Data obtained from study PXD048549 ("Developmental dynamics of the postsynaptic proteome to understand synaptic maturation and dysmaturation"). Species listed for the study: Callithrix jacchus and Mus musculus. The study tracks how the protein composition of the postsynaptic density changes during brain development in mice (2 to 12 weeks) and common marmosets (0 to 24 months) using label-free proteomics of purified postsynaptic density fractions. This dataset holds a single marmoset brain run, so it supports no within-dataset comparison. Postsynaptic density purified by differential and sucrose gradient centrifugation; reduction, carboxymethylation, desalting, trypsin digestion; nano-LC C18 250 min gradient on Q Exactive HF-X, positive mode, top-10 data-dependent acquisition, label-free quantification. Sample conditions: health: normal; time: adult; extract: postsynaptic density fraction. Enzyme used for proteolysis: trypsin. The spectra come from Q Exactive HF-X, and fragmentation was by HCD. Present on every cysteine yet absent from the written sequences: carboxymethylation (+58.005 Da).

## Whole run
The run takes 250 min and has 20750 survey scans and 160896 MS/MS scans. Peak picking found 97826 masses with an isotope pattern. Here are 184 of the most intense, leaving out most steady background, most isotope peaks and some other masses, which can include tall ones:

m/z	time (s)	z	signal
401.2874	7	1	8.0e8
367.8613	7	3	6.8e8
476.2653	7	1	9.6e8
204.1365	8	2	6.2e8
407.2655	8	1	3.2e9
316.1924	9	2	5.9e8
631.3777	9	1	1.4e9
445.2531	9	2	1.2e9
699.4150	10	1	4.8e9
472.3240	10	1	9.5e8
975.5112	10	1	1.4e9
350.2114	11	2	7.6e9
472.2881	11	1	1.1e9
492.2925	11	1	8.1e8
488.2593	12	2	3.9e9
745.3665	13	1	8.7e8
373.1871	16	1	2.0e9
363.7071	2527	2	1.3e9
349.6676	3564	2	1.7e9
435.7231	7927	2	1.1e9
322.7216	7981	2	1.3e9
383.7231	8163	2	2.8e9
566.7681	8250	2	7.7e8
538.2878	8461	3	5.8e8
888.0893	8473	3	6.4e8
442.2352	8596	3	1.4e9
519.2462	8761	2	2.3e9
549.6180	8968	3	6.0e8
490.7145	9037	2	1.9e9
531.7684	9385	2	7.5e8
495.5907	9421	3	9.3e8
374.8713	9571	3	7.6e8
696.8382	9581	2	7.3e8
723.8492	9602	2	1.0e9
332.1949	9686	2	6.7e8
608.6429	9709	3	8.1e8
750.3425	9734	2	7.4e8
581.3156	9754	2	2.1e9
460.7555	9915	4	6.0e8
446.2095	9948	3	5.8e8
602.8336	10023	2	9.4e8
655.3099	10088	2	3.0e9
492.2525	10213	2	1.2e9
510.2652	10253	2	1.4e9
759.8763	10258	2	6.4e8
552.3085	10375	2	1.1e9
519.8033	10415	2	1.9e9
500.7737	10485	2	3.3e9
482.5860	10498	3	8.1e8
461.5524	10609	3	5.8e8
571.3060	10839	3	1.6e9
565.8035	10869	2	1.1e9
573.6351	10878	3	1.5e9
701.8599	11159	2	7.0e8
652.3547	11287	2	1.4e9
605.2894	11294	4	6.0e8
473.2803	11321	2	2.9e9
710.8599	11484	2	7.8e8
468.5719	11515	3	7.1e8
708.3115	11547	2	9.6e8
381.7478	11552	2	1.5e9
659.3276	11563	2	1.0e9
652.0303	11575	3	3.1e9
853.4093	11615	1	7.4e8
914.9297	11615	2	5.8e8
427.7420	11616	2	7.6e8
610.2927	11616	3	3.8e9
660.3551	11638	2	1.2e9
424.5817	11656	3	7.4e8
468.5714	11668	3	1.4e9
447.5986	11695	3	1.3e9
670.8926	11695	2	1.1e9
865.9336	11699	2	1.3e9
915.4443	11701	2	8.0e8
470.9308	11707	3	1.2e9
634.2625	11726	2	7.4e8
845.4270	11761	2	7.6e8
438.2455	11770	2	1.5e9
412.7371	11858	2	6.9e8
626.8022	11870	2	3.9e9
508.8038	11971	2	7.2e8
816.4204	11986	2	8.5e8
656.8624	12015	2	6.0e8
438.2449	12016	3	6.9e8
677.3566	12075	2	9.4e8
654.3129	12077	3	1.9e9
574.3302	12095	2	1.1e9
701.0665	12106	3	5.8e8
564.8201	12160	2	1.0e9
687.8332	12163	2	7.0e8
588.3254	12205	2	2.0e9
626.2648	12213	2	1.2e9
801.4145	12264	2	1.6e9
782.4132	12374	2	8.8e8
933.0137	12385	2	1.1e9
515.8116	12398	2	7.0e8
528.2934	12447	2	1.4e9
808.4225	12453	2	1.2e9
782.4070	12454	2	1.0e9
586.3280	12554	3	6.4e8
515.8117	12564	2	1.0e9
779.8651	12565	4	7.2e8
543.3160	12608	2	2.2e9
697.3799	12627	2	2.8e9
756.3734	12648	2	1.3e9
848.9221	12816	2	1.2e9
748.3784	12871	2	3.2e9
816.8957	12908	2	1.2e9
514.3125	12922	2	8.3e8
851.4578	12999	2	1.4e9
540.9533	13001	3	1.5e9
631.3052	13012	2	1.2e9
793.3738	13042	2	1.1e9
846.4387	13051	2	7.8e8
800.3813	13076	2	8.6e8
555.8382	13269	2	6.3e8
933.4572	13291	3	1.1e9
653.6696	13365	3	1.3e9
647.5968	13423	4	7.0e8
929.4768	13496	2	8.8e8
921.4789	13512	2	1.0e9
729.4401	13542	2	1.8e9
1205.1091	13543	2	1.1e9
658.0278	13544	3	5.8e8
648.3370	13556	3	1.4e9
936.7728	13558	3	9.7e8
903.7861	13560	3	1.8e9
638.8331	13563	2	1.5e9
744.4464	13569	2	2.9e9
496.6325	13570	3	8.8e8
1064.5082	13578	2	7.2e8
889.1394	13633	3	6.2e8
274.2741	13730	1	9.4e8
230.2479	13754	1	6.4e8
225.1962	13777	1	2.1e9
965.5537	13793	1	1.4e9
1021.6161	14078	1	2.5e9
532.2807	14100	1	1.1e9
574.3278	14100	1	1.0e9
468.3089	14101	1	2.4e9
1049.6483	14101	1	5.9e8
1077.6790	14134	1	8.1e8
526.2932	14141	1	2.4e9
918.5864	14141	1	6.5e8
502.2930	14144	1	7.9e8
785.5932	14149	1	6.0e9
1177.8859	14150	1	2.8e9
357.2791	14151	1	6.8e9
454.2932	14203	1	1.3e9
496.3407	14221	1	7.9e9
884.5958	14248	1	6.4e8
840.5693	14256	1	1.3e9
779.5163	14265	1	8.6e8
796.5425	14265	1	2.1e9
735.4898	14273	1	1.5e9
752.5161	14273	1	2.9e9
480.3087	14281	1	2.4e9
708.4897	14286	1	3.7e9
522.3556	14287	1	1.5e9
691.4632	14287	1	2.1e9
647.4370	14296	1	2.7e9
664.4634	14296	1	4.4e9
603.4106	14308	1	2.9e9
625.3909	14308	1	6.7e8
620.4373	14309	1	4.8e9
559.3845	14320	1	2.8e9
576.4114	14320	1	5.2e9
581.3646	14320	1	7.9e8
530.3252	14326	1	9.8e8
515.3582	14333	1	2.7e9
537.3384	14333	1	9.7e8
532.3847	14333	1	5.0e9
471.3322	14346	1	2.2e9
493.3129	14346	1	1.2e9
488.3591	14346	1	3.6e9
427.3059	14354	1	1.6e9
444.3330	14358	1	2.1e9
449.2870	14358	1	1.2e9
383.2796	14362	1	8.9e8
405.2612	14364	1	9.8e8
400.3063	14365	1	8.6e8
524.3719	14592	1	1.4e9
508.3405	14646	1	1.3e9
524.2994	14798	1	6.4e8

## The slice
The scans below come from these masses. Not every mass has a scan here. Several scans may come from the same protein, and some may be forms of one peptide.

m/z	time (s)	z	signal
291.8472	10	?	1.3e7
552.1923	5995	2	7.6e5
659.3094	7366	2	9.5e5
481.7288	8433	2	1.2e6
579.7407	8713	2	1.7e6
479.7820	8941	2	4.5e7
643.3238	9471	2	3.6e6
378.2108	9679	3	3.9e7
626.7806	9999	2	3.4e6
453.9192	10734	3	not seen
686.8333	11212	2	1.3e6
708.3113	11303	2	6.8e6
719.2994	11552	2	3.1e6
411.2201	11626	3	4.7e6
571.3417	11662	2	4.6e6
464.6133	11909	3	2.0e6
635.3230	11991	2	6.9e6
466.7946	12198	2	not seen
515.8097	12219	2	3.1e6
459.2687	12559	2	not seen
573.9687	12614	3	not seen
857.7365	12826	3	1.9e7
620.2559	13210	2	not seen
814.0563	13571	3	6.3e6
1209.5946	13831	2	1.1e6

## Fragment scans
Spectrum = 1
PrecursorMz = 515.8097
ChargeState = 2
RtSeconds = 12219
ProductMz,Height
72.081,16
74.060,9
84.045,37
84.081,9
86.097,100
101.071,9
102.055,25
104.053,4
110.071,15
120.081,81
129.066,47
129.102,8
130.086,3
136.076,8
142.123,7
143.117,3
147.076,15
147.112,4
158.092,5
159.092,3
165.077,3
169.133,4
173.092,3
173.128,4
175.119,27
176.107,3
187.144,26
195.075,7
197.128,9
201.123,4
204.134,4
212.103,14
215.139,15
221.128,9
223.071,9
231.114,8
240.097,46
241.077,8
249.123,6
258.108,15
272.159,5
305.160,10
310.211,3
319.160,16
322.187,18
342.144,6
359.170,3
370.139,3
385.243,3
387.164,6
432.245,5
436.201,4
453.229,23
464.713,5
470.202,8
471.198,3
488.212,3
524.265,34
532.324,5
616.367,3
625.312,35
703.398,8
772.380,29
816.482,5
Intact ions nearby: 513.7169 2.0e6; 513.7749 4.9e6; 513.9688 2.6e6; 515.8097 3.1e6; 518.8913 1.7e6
Assigned peaks:
- 147.112: y1 +K
- 204.134: y2 +G
- 319.160: y3 +D
- 432.245: y4 +L
- 616.367: y6 +AL
- 703.398: y7 +S
- 816.482: y8 +L
- 215.139: b2 +LT
- 129.102: y1-H2O
- 130.086: y1-NH3
- 197.128: b2-H2O
- 310.211: b3-H2O
- 187.144: a2
- 272.159: int(LSA)
- 385.243: int(LSAL)
- 74.060: Imm-T
- 84.081: Imm-K-NH3
- 86.097: Imm-L/I
Candidate peptides:
#1 LTLSALLDGK | 50%
#2 LTLSALIDGK | 50%

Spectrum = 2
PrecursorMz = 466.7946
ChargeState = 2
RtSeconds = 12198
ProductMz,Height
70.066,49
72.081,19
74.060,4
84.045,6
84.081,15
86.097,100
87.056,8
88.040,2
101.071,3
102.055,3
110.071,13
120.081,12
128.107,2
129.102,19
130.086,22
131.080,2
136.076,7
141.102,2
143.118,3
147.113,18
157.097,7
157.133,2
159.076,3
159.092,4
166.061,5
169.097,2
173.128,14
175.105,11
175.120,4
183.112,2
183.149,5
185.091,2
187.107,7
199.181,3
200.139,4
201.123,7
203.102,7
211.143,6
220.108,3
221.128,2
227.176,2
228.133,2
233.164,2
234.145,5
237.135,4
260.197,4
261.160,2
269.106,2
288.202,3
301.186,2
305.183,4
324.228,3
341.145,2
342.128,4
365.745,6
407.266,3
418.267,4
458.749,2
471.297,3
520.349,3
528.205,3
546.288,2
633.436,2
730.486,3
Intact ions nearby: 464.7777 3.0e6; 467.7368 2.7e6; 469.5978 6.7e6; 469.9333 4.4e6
Assigned peaks:
- 147.113: y1 +K
- 260.197: y2 +L
- 407.266: y3 +F
- 520.349: y4 +L
- 633.436: y5 +L
- 730.486: y6 +P
- 365.745: y6(2+)
- 203.102: b2 +TT
- 129.102: y1-H2O
- 130.086: y1-NH3
- 185.091: b2-H2O
- 74.060: a1
- 175.105: a2
- 183.149: int(PL-CO)
- 199.181: int(LL-CO)
- 211.143: int(PL)
- 227.176: int(LL)
- 233.164: int(LF-CO)
- 261.160: int(LF)
- 324.228: int(PLL)
- 471.297: int(PLLF)
- 70.066: Imm-P
- 84.081: Imm-K-NH3
- 86.097: Imm-L/I
- 120.081: Imm-F
Candidate peptides:
#1 TTPLLFLK | 99%

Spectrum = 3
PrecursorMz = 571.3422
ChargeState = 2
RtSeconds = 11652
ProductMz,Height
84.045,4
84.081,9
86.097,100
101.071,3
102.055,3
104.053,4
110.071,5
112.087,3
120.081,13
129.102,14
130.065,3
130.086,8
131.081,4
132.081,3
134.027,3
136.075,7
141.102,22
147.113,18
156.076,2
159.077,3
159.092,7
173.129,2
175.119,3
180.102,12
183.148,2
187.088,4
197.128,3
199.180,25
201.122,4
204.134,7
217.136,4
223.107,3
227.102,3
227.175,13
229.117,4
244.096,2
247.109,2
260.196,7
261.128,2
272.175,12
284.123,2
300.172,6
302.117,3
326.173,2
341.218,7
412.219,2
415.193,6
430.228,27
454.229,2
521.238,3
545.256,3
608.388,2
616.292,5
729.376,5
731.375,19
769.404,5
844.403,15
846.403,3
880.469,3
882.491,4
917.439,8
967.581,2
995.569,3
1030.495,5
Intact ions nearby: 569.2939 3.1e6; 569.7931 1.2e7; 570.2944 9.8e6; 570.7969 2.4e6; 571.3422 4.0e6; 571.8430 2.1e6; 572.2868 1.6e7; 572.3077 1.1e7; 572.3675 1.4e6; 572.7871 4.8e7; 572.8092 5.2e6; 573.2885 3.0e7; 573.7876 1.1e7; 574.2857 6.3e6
Assigned peaks:
- 147.113: y1 +K
- 260.196: y2 +L
- 608.388: b5
- 769.404: b6 +C
- 882.491: b7 +L
- 995.569: b8 +L
- 129.102: y1-H2O
- 130.086: y1-NH3
- 967.581: a8
- 84.045: Imm-Q-NH3
- 84.081: Imm-K-NH3
- 86.097: Imm-L/I
- 101.071: Imm-Q
- 112.087: Imm-R-NH3
Candidate peptides:
#1 RPLIQCLLK | 95%

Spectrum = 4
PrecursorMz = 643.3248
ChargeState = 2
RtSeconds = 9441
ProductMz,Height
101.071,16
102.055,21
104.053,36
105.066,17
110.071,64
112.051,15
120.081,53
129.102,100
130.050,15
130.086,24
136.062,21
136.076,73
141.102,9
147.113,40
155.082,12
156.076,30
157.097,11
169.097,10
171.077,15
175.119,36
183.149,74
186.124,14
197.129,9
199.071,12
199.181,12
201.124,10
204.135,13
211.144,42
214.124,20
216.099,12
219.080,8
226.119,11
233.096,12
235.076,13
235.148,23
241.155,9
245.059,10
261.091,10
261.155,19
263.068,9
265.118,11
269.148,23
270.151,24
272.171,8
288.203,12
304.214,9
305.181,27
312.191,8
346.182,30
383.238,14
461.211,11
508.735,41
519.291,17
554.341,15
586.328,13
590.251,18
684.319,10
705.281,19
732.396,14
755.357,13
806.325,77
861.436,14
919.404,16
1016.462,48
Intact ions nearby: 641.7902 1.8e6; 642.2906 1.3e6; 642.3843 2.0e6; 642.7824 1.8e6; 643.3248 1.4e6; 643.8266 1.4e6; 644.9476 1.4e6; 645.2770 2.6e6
Assigned peaks:
- 175.119: y1 +R
- 346.182: y3 +GN
- 461.211: y4 +N(deam)
- 590.251: y5 +E
- 705.281: y6 +D
- 806.325: y7 +T
- 919.404: y8 +I
- 1016.462: y9 +P
- 508.735: y9(2+)
- 157.097: b2 +VG
- 129.102: a2
- 312.191: int(PIT)
- 102.055: Imm-E
Candidate peptides:
#1 VGIPITDEN(deam)GNR | 95%

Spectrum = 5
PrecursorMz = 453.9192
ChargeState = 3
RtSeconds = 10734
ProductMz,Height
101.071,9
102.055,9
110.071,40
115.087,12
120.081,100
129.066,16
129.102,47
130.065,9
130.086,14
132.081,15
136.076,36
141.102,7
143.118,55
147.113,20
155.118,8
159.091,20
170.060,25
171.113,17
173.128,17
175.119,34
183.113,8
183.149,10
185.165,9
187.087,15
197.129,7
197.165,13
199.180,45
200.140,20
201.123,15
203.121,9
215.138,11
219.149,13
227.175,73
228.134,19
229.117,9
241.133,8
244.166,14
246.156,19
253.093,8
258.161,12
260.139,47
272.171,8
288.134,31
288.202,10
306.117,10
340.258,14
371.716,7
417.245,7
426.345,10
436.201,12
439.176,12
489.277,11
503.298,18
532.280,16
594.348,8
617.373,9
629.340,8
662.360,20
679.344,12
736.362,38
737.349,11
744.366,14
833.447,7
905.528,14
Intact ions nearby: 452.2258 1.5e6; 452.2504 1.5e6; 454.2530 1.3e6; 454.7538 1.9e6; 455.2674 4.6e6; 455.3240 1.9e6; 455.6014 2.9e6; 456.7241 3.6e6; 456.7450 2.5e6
Assigned peaks:
- 147.113: y1 +K
- 244.166: y2 +P
- 629.340: y5 +FTH
- 744.366: y6 +D
- 503.298: b4
- 129.102: y1-H2O
- 130.086: y1-NH3
- 258.161: b2-H2O
- 101.071: Imm-Q
- 110.071: Imm-H
- 120.081: Imm-F
Candidate peptides:
#1 KFQVLDFTHPK | 99%
Probable co-eluting peptide: GLGFDEIR (2+, m/z 453.74): b2 171.113, y1 175.119, b3 228.134, y2 288.202, y3 417.245, y5 679.344, y6 736.362

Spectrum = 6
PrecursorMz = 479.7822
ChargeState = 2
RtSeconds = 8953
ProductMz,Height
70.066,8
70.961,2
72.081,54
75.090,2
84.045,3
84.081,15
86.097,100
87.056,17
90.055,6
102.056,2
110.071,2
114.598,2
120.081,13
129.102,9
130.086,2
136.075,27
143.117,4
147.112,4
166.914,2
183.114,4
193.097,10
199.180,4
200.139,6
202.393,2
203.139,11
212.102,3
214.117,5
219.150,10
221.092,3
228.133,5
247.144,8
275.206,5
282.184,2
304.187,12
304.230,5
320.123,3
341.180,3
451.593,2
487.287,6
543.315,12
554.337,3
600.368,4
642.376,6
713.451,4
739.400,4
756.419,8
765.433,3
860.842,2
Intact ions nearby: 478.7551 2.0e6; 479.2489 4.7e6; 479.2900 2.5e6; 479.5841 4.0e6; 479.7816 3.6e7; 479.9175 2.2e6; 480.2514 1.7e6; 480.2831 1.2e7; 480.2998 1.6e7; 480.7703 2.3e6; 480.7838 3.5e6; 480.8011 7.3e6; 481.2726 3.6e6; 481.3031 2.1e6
Assigned peaks:
- 90.055: y1 +A
- 203.139: y2 +L
- 487.287: y5 +AVN
- 543.315: b5
- 642.376: b6 +V
- 756.419: b7 +N
- 739.400: b7-NH3
- 200.139: int(NL-CO)
- 214.117: int(VN)
- 228.133: int(NL)
- 72.081: Imm-V
- 84.045: Imm-E-H2O
- 84.081: Imm-K-NH3
- 86.097: Imm-L/I
- 87.056: Imm-N
- 102.056: Imm-E
Candidate peptides:
#1 KLETAVNLA | 75%
#2 anything else | 25%

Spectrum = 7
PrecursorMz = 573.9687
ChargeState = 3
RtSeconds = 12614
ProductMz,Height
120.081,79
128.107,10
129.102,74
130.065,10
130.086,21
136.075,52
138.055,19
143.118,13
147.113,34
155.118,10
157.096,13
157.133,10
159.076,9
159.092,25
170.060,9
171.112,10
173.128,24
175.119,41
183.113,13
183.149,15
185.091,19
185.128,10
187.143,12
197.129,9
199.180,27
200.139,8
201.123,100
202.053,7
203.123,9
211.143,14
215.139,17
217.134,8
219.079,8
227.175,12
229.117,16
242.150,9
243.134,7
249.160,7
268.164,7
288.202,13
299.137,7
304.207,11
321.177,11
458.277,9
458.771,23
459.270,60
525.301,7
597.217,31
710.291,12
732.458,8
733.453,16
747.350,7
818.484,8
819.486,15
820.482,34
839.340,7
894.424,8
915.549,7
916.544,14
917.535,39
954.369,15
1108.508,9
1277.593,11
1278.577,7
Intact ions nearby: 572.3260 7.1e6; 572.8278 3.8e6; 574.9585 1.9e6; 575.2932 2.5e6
Assigned peaks:
- 147.113: y1 +K
- 321.177: y3 +SS
- 597.217: y5 +CD
- 839.340: y7 +EI
- 954.369: y8 +D
- 1277.593: y11 +PIL
- 201.123: b2 +VT
- 129.102: y1-H2O
- 130.086: y1-NH3
- 183.113: b2-H2O
- 173.128: a2
Candidate peptides:
#1 VTLKPILDEICDSSK via the M+1 peak | 99%

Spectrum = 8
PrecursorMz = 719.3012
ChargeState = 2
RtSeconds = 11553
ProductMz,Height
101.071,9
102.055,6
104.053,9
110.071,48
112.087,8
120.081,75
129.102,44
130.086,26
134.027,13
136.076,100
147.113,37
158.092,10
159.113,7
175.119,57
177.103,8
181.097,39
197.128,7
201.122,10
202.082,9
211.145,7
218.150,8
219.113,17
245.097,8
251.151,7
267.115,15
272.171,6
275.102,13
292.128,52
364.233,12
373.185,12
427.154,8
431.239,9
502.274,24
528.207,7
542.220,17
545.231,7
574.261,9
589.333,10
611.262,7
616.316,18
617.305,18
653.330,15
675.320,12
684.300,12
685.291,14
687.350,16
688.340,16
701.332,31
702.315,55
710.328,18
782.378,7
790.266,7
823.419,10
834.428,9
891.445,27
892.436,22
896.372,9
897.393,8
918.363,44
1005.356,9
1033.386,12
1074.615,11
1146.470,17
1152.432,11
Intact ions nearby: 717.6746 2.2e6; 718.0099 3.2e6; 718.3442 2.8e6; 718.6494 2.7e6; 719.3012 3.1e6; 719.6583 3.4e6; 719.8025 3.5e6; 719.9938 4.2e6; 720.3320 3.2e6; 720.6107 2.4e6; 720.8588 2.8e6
Assigned peaks:
- 147.113: y1 +K
- 218.150: y2 +A
- 684.300: y6
- 918.363: y8 +PD(na)
- 1033.386: y9 +D
- 1146.470: y10 +I
- 292.128: b2 +YQ
- 129.102: y1-H2O
- 130.086: y1-NH3
- 201.122: y2-NH3
- 275.102: b2-NH3
- 101.071: Imm-Q
- 120.081: Imm-F
- 136.076: Imm-Y
Candidate peptides:
#1 YQIDPDACFSAK and a sodium ion in place of a proton (+21.982 Da), position not fixed by the fragments | 90%

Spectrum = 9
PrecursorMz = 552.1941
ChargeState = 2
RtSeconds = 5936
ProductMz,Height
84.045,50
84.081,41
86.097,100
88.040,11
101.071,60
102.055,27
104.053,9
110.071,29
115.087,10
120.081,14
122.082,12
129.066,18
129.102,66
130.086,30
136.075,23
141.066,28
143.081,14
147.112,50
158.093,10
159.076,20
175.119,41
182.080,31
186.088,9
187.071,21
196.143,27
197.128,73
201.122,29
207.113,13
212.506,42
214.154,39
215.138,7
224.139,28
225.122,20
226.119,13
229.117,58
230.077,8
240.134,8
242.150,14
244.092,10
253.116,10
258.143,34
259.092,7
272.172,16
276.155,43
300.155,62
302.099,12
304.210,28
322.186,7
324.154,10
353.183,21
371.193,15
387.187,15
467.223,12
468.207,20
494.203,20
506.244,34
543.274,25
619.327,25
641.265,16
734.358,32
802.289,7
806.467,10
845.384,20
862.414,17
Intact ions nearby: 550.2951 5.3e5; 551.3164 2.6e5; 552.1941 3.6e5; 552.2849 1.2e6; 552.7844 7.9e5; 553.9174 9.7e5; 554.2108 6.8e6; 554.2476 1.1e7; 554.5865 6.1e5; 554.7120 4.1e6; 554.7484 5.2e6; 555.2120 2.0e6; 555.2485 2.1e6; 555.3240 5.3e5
Assigned peaks:
- 175.119: y1 +R
- 494.203: y4 +CAS
- 641.265: y5 +F
- 802.289: y6 +C
- 187.071: b2 +AD
- 302.099: b3 +D
- 158.093: y1-NH3
- 159.076: a2
- 88.040: Imm-D
- 120.081: Imm-F
Candidate peptides:
#1 ADDCFCASR | 90%
Probable co-eluting peptide: QLQDLTEEK (2+, m/z 552.28): y1 147.112, b2 242.150, y2 276.155, y4 506.244, y5 619.327, y6 734.358, y7 862.414

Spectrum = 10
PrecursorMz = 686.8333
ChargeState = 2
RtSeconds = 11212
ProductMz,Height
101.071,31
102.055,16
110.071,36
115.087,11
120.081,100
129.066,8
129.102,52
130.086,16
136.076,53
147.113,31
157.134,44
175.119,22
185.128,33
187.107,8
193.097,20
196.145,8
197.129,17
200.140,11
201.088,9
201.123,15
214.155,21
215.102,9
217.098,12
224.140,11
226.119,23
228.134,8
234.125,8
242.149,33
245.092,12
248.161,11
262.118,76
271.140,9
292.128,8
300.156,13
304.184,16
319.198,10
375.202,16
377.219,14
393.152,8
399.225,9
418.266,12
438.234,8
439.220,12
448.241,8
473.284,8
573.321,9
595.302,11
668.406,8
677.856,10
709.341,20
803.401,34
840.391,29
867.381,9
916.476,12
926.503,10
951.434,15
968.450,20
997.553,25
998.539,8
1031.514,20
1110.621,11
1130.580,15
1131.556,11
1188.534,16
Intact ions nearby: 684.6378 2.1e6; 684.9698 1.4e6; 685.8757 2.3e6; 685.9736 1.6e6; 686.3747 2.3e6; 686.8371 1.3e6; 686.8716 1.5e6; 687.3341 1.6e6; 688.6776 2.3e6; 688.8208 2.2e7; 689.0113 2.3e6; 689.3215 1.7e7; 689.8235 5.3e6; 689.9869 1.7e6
Assigned peaks:
- 147.113: y1 +K
- 319.198: y3 +TA
- 448.241: y4 +E
- 595.302: y5 +F
- 840.391: y7 +MN
- 968.450: y8 +Q
- 1188.534: y10 +GY
- 185.128: b2 +LA
- 242.149: b3 +G
- 129.102: y1-H2O
- 130.086: y1-NH3
- 200.140: y2-H2O
- 201.123: y2-NH3
- 951.434: y8-NH3
- 224.140: b3-H2O
- 157.134: a2
- 214.155: a3
- 129.066: int(AG)
- 234.125: int(NF-CO)
- 262.118: int(NF)
- 292.128: int(YQ)
- 101.071: Imm-Q
- 102.055: Imm-E
- 120.081: Imm-F
- 136.076: Imm-Y
Candidate peptides:
#1 LAGYQMNFETAK | 99%

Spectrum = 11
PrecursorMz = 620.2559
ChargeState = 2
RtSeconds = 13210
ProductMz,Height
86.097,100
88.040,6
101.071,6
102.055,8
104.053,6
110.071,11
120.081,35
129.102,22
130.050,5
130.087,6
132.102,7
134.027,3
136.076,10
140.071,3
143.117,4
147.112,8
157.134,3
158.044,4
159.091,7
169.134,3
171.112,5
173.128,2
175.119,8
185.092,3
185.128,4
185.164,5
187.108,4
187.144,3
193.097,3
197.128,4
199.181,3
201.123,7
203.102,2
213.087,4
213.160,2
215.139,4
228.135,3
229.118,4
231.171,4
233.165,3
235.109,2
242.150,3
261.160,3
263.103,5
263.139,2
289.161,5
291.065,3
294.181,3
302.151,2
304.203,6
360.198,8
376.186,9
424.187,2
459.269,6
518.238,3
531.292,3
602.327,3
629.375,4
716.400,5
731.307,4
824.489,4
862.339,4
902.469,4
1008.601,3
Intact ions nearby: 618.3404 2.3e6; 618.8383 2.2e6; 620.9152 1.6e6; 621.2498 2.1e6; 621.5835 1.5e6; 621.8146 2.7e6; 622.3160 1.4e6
Assigned peaks:
- 147.112: y1 +K
- 294.181: y2 +F
- 731.307: y5 +CEF
- 862.339: y6 +M
- 129.102: y1-H2O
- 130.087: y1-NH3
- 213.087: b2-H2O
- 102.055: a1
- 203.102: a2
- 104.053: Imm-M
- 120.081: Imm-F
Candidate peptides:
#1 ETFMCEFFK | 98%

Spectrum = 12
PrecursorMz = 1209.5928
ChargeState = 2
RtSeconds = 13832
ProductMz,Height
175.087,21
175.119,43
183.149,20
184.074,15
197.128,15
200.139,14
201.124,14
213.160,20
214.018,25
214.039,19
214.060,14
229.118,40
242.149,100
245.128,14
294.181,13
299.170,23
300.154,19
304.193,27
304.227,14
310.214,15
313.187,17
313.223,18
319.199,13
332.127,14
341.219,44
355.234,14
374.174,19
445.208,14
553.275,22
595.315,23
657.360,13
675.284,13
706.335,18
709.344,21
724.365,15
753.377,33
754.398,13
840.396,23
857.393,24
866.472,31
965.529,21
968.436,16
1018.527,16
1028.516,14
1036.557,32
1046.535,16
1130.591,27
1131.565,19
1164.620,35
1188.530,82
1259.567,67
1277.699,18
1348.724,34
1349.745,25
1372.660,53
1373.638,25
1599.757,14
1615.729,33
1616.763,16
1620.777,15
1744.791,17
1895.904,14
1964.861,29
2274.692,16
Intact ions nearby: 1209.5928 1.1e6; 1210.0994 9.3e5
Against scan 10, the neutral mass is about 1045.52 Da heavier. Recurring here: scan 10's y3, y5, y7, y8 and y10.
Assigned peaks:
- 319.199: y3 +TAK
- 595.315: y5 +FE
- 709.344: y6 +N
- 840.396: y7 +M
- 968.436: y8 +Q
- 1188.530: y10 +GY
- 1259.567: y11 +A
- 1372.660: y12 +L
- 1615.729: y14 +GW
- 1744.791: y15 +E
- 1964.861: y17 +GY
- 242.149: b3 +GAL
- 341.219: b4 +V
- 1046.535: b10
- 200.139: y2-H2O
- 201.124: y2-NH3
- 1028.516: b10-H2O
- 313.223: a4
- 1018.527: a10
Candidate peptides:
#1 GALVLGYEGWLAGYQMNFETAK | 99%

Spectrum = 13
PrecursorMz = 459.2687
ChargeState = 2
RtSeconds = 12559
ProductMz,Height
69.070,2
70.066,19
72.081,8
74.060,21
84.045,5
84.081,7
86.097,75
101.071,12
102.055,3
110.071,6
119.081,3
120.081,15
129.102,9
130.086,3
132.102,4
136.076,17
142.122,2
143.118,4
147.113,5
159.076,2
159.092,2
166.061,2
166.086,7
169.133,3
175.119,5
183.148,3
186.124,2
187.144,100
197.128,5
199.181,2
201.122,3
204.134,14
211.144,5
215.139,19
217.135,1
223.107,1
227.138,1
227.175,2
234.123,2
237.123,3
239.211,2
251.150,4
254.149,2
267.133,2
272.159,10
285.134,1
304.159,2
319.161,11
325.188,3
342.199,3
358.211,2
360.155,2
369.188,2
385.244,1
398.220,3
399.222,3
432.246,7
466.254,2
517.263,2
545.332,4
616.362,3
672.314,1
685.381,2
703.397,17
Assigned peaks:
- 147.113: y1 +K
- 204.134: y2 +G
- 319.161: y3 +D
- 432.246: y4 +L
- 545.332: y5 +L
- 616.362: y6 +A
- 703.397: y7 +S
- 215.139: b2 +TL
- 129.102: y1-H2O
- 130.086: y1-NH3
- 186.124: y2-H2O
- 685.381: y7-H2O
- 197.128: b2-H2O
- 74.060: a1
- 187.144: a2
- 159.076: int(SA)
- 199.181: int(LL-CO)
- 201.122: int(LS)
- 227.175: int(LL)
- 254.149: int(LSA-H2O)
- 272.159: int(LSA)
- 342.199: int(LLD)
- 385.244: int(LSAL)
- 399.222: int(LLDG)
- 84.081: Imm-K-NH3
- 86.097: Imm-L/I
Candidate peptides:
#1 TLSALLDGK | 50%
#2 TLSALIDGK | 50%

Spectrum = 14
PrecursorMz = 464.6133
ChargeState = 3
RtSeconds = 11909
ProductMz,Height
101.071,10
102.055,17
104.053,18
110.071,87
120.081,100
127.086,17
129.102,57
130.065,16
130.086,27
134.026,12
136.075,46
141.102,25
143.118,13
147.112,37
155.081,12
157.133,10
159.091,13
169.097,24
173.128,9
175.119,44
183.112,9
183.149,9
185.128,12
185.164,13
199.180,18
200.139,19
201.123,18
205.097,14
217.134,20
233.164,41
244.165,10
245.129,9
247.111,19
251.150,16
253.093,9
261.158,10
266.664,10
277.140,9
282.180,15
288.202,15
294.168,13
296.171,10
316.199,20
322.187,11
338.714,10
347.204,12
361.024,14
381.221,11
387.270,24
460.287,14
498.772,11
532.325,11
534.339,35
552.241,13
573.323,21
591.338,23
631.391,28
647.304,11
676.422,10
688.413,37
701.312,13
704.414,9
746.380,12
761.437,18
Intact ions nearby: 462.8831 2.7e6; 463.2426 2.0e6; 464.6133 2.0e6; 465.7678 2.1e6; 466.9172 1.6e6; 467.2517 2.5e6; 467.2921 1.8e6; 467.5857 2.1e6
Assigned peaks:
- 175.119: y1 +R
- 288.202: y2 +I
- 387.270: y3 +V
- 534.339: y4 +F
- 631.391: y5 +P
- 316.199: y5(2+)
- 688.413: y6 +G
- 294.168: b2 +HR
- 591.338: b5 +PLS
- 296.171: b5(2+)
- 704.414: b6 +L
- 761.437: b7 +G
- 381.221: b7(2+)
- 277.140: b2-NH3
- 573.323: b5-H2O
- 676.422: a6
- 110.071: Imm-H
- 120.081: Imm-F
Candidate peptides:
#1 HRPLSLGPFVIR | 99%

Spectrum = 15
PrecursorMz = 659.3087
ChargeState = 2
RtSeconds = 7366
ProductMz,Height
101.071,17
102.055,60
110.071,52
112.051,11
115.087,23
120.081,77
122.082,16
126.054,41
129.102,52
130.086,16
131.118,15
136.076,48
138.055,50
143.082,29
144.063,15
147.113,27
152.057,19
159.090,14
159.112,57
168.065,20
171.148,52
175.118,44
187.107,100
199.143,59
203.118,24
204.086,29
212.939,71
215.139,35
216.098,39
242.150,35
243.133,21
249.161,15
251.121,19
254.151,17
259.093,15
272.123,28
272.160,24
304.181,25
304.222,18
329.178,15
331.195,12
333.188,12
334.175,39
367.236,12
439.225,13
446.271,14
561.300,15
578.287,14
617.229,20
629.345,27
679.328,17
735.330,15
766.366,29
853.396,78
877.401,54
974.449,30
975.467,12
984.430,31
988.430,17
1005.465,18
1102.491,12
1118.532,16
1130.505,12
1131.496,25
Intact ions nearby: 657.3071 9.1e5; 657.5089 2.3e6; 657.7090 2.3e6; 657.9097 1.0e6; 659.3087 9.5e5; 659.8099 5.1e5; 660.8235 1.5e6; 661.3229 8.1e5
Assigned peaks:
- 175.118: y1 +R
- 333.188: y3 +TG
- 578.287: y6 +TSG
- 679.328: y7 +T
- 766.366: y8 +S
- 853.396: y9 +S
- 984.430: y10 +M
- 1131.496: y11 +F
- 187.107: b2 +SV
- 334.175: b3 +F
- 159.112: a2
- 216.098: int(GTG)
- 120.081: Imm-F
Candidate peptides:
#1 SVFMSSTTSGTGR | 99%

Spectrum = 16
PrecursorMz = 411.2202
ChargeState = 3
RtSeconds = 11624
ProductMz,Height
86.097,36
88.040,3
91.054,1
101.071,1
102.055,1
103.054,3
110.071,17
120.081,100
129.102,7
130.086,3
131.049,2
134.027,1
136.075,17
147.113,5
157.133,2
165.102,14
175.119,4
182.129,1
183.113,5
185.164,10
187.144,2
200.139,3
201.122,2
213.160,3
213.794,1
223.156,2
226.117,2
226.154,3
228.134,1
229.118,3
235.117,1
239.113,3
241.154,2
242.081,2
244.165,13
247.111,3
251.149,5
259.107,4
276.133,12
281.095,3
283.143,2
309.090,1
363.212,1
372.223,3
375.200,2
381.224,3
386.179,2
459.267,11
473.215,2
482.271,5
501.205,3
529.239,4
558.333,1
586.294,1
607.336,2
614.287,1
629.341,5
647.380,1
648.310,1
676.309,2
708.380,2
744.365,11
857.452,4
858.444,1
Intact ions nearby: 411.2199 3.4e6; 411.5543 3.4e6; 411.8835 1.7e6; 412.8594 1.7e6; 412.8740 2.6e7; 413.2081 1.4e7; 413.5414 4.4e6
Relative to scan 5, this peptide measures about 128.10 Da lighter. Recurring here: that scan's y1, y2, y5 and y6. Moved by the same mass: scan 5's b4 to 375.200 (b3 here).
Assigned peaks:
- 147.113: y1 +K
- 244.165: y2 +P
- 381.224: y3 +H
- 482.271: y4 +T
- 629.341: y5 +F
- 744.365: y6 +D
- 857.452: y7 +L
- 276.133: b2 +FQ
- 375.200: b3 +V
- 129.102: y1-H2O
- 130.086: y1-NH3
- 226.154: y2-H2O
- 363.212: y3-H2O
- 259.107: b2-NH3
- 185.164: int(VL-CO)
- 200.139: int(QV-CO)
- 201.122: int(LD-CO)
- 213.160: int(VL)
- 228.134: int(QV)
- 229.118: int(LD)
- 235.117: int(HP)
- 239.113: int(TH)
- 386.179: int(FTH)
- 501.205: int(DFTH)
- 86.097: Imm-L/I
- 88.040: Imm-D
- 101.071: Imm-Q
- 110.071: Imm-H
- 120.081: Imm-F
Candidate peptides:
#1 FQVLDFTHPK | 99%

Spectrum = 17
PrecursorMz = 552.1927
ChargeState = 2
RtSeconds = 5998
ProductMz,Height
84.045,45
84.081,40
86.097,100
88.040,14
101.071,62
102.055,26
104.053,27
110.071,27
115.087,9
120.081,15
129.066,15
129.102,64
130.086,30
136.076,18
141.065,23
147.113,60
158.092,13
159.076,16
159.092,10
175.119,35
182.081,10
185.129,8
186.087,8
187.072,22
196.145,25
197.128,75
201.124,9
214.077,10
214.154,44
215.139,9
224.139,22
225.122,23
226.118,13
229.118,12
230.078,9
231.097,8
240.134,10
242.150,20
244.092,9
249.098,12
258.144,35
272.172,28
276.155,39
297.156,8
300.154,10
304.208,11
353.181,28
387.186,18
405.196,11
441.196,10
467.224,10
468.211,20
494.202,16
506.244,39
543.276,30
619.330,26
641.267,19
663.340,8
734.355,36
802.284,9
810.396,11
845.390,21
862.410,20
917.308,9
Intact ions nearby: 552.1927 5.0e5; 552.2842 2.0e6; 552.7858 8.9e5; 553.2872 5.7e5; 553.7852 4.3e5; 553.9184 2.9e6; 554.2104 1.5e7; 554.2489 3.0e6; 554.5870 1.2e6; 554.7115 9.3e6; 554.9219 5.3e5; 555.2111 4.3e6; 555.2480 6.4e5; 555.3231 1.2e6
Same precursor as scan 9. The peaks in common include scan 9's b2, y1, y4, y5 and y6.
Assigned peaks:
- 175.119: y1 +R
- 494.202: y4 +CAS
- 641.267: y5 +F
- 802.284: y6 +C
- 917.308: y7 +D
- 187.072: b2 +AD
- 158.092: y1-NH3
- 159.076: a2
- 88.040: Imm-D
- 120.081: Imm-F
Candidate peptides:
#1 ADDCFCASR | 90%
Probable co-eluting peptide: QLQDLTEEK (2+, m/z 552.28): y1 147.113, b2 242.150, y2 276.155, y3 405.196, y4 506.244, y5 619.330, y6 734.355, y7 862.410

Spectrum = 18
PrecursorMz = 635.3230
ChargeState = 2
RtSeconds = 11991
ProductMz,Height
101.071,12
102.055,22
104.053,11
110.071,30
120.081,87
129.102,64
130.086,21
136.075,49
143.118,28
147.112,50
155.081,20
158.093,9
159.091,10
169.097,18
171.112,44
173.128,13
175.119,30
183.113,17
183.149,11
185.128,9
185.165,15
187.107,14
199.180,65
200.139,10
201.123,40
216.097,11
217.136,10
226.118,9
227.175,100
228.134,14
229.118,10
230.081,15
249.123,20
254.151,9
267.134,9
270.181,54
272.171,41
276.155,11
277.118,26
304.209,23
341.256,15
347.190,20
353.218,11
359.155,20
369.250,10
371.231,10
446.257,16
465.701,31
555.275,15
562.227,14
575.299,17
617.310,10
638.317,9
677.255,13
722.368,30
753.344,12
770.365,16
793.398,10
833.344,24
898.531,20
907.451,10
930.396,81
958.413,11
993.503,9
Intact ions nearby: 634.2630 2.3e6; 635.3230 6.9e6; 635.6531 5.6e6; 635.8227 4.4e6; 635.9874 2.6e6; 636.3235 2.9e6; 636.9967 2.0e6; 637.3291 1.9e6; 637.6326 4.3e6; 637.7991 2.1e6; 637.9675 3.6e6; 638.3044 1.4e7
Assigned peaks:
- 175.119: y1 +R
- 272.171: y2 +P
- 562.227: y4 +CE
- 677.255: y5 +D
- 833.344: y7 +GV
- 930.396: y8 +P
- 465.701: y8(2+)
- 227.175: b2 +LL
- 158.093: y1-NH3
- 199.180: a2
- 254.151: int(PGV)
- 102.055: Imm-E
Candidate peptides:
#1 LLLPGVDCEPR | 80%
#2 anything else | 20%

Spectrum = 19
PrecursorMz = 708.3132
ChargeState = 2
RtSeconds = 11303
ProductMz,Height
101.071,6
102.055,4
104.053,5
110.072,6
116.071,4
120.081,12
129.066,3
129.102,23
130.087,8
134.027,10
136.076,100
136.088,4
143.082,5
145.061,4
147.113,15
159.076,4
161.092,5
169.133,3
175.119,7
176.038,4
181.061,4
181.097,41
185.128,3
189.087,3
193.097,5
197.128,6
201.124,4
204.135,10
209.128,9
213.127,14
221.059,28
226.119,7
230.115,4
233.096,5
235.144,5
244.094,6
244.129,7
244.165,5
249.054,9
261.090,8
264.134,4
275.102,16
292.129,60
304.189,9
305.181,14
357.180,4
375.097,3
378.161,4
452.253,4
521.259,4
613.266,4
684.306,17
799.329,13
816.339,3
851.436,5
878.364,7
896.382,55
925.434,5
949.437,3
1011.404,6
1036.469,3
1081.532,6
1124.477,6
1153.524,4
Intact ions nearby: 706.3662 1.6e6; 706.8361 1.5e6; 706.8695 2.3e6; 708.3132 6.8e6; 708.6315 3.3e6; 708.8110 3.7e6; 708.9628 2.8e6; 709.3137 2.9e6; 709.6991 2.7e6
Relative to scan 8, this peptide measures about 21.98 Da lighter. The peaks in common include that scan's b2, y1 and y6. Shifted by that mass: scan 8's y8 to 896.382, y9 to 1011.404, y10 to 1124.477.
Assigned peaks:
- 147.113: y1 +K
- 305.181: y3 +SA
- 452.253: y4 +F
- 613.266: y5 +C
- 684.306: y6 +A
- 799.329: y7 +D
- 896.382: y8 +P
- 1011.404: y9 +D
- 1124.477: y10 +I
- 292.129: b2 +YQ
- 129.102: y1-H2O
- 130.087: y1-NH3
- 201.124: y2-NH3
- 878.364: y8-H2O
- 275.102: b2-NH3
- 264.134: a2
- 159.076: int(SA)
- 357.180: int(QID)
- 101.071: Imm-Q
- 120.081: Imm-F
- 136.076: Imm-Y
Candidate peptides:
#1 YQIDPDACFSAK | 99%

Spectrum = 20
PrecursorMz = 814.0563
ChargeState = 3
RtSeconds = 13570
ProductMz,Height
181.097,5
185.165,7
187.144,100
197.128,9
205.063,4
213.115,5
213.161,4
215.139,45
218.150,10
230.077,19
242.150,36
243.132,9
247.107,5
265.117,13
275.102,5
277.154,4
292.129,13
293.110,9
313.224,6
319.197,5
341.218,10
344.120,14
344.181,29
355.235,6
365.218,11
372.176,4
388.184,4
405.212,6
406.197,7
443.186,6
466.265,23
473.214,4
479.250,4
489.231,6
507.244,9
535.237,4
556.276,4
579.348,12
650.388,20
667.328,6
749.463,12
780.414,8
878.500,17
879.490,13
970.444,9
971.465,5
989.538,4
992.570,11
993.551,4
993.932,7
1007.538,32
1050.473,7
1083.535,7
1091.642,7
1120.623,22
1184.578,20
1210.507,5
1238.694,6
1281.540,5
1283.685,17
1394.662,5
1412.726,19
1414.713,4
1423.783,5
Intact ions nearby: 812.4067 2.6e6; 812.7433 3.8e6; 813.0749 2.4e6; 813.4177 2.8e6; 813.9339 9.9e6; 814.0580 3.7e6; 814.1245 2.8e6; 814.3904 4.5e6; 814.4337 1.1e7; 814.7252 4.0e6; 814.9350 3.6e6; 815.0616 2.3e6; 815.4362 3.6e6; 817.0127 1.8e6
Assigned peaks: no ion series assigned
Candidate peptides: no peptide assigned

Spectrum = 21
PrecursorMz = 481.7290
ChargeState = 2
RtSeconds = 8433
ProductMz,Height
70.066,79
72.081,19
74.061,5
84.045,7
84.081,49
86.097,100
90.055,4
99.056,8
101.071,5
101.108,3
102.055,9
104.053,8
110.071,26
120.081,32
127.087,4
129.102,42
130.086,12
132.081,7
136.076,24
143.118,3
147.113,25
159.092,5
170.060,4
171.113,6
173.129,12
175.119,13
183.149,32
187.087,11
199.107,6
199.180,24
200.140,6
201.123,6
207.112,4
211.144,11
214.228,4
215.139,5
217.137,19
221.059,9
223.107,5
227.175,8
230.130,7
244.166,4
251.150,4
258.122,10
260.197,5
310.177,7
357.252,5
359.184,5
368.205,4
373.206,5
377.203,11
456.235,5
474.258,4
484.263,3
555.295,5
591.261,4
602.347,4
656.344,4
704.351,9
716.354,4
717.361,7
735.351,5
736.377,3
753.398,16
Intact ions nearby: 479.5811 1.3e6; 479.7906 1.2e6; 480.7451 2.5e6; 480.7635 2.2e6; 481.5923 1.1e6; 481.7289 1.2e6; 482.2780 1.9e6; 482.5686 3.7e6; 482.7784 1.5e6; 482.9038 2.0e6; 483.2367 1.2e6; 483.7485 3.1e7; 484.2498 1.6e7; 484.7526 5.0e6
Assigned peaks:
- 147.113: y1 +K
- 260.197: y2 +I
- 357.252: y3 +P
- 129.102: y1-H2O
- 130.086: y1-NH3
- 221.059: a2
- 70.066: Imm-P
- 84.045: Imm-E-H2O
- 84.081: Imm-K-NH3
- 86.097: Imm-L/I
- 101.108: Imm-K
- 102.055: Imm-E
Candidate peptides:
#1 SCEIDPIK | 80%
#2 anything else | 20%

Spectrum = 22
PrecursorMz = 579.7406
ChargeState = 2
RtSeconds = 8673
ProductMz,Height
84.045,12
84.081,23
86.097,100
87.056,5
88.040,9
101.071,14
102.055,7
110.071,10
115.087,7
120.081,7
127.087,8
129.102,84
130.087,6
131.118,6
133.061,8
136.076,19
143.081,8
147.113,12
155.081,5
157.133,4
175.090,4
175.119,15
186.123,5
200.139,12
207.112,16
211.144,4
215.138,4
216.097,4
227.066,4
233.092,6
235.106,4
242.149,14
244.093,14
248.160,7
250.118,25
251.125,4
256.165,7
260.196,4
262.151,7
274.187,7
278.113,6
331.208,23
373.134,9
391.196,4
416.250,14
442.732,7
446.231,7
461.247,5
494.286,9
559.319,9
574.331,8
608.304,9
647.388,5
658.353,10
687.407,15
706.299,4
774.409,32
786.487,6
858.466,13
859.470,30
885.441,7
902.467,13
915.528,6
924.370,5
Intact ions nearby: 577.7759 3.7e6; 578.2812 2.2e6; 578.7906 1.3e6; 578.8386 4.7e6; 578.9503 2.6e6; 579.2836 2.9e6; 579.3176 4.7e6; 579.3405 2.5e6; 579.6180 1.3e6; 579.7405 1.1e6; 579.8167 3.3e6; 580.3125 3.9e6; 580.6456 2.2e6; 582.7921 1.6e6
Assigned peaks:
- 175.119: y1 +R
- 274.187: y2 +V
- 706.299: y6
- 924.370: y8 +SM
- 235.106: b2 +SF
- 207.112: a2
- 88.040: Imm-D
- 120.081: Imm-F
Candidate peptides:
#1 SFSMDSDDVR | 90%
Probable co-eluting peptide: AAIQSQLDGVR (2+, m/z 579.32): b2 143.081, b3 256.165, y3 331.208, y5 559.319, y7 774.409, y8 902.467

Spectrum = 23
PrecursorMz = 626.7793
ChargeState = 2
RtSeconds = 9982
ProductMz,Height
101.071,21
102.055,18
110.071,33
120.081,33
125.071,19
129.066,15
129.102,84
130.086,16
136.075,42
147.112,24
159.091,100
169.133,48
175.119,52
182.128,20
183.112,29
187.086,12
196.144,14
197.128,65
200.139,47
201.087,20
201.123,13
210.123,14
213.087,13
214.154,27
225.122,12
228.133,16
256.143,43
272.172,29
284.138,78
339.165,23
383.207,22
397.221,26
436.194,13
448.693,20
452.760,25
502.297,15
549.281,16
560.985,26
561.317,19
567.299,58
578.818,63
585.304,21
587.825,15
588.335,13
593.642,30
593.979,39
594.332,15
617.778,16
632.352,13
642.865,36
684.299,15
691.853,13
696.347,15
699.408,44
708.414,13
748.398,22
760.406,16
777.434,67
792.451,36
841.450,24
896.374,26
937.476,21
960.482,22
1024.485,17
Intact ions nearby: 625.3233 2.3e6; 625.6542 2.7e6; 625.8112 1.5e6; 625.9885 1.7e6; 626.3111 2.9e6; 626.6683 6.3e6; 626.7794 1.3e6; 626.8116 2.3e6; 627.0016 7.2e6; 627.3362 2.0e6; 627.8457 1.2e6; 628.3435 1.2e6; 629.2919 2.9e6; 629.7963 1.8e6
Against scan 19, the neutral mass is about 163.07 Da lighter. The peaks in common include scan 19's y1, y6 and y8.
Assigned peaks:
- 147.112: y1 +K
- 684.299: y6
- 896.374: y8 +PD
- 448.693: y8(2+)
- 129.102: y1-H2O
- 130.086: y1-NH3
- 200.139: y2-H2O
- 201.123: y2-NH3
- 225.122: b2-NH3
- 339.165: b3-H2O
- 101.071: a1
- 214.154: a2
- 617.778: parent-H2O(2+)
- 120.081: Imm-F
Candidate peptides:
#1 QIDPDACFSAK | 60%
#2 anything else | 40%

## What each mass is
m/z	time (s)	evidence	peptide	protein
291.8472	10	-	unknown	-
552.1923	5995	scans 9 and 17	ADDCFCASR	Abtb3
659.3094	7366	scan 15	SVFMSSTTSGTGR	UFL1
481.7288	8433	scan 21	SCEIDPIK (uncertain)	RASA2, if the peptide is right
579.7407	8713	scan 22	SFSMDSDDVR	Abtb3
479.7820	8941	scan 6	KLETAVNLA (uncertain)	VDAC1, if the peptide is right
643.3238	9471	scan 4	VGIPITDEN(deam)GNR	SFXN1
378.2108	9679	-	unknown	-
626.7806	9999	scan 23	QIDPDACFSAK (uncertain)	VDAC1, if the peptide is right
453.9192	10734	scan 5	KFQVLDFTHPK	MRPL1
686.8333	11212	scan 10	LAGYQMNFETAK	VDAC1
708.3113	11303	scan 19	YQIDPDACFSAK	VDAC1
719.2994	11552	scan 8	YQIDPDACFSAK, carrying a sodium ion in place of a proton (+21.982 Da) at an undetermined site	VDAC1
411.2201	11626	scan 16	FQVLDFTHPK	MRPL1
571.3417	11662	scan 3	RPLIQCLLK	Abtb3
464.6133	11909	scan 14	HRPLSLGPFVIR	MRPL1
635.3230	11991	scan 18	LLLPGVDCEPR (uncertain)	Abtb3, if the peptide is right
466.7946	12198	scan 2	TTPLLFLK	UFL1
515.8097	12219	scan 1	LTLSALLDGK (I or L uncertain)	VDAC1 (or a close relative)
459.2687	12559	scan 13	TLSALLDGK (I or L uncertain)	VDAC1 (or a close relative)
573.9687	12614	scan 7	VTLKPILDEICDSSK via the M+1 peak	RASA2
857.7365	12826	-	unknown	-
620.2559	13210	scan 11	ETFMCEFFK	RASA2
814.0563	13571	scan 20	unknown	-
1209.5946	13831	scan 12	GALVLGYEGWLAGYQMNFETAK	VDAC1

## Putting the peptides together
- Scans 1, 8, 10, 12, 13 and 19: 5 peptides of Non-selective voltage-gated ion channel VDAC1 (VDAC1, U3BG37). These scans cover residues 140-161, 225-236 and 257-266 of its 283 residues. 2 of the peptides could also come from a close relative. Scans 6 and 23 may belong here too.
- Scans 2 and 15: 2 peptides of E3 UFM1-protein ligase 1 (UFL1, F7ILA7). These scans cover residues 290-297 and 519-531 of its 792 residues.
- Scans 3, 9, 17 and 22: 3 peptides of Ankyrin repeat- and BTB/POZ domain-containing protein 3 (Abtb3, Q6GQW0, Mus musculus). These scans cover residues 526-535, 554-562 and 844-852 of its 1109 residues. Scan 18 may belong here too.
- Scans 5, 14 and 16: 3 peptides of Large ribosomal subunit protein uL1m (MRPL1, A0A5F4WM12). These scans cover residues 108-118 and 314-325 of its 358 residues.
- Scans 7 and 11: 2 peptides of Ras GTPase-activating protein 2 (RASA2, A0A5K1UQI0). These scans cover residues 420-434 and 563-571 of its 853 residues. Scan 21 may belong here too.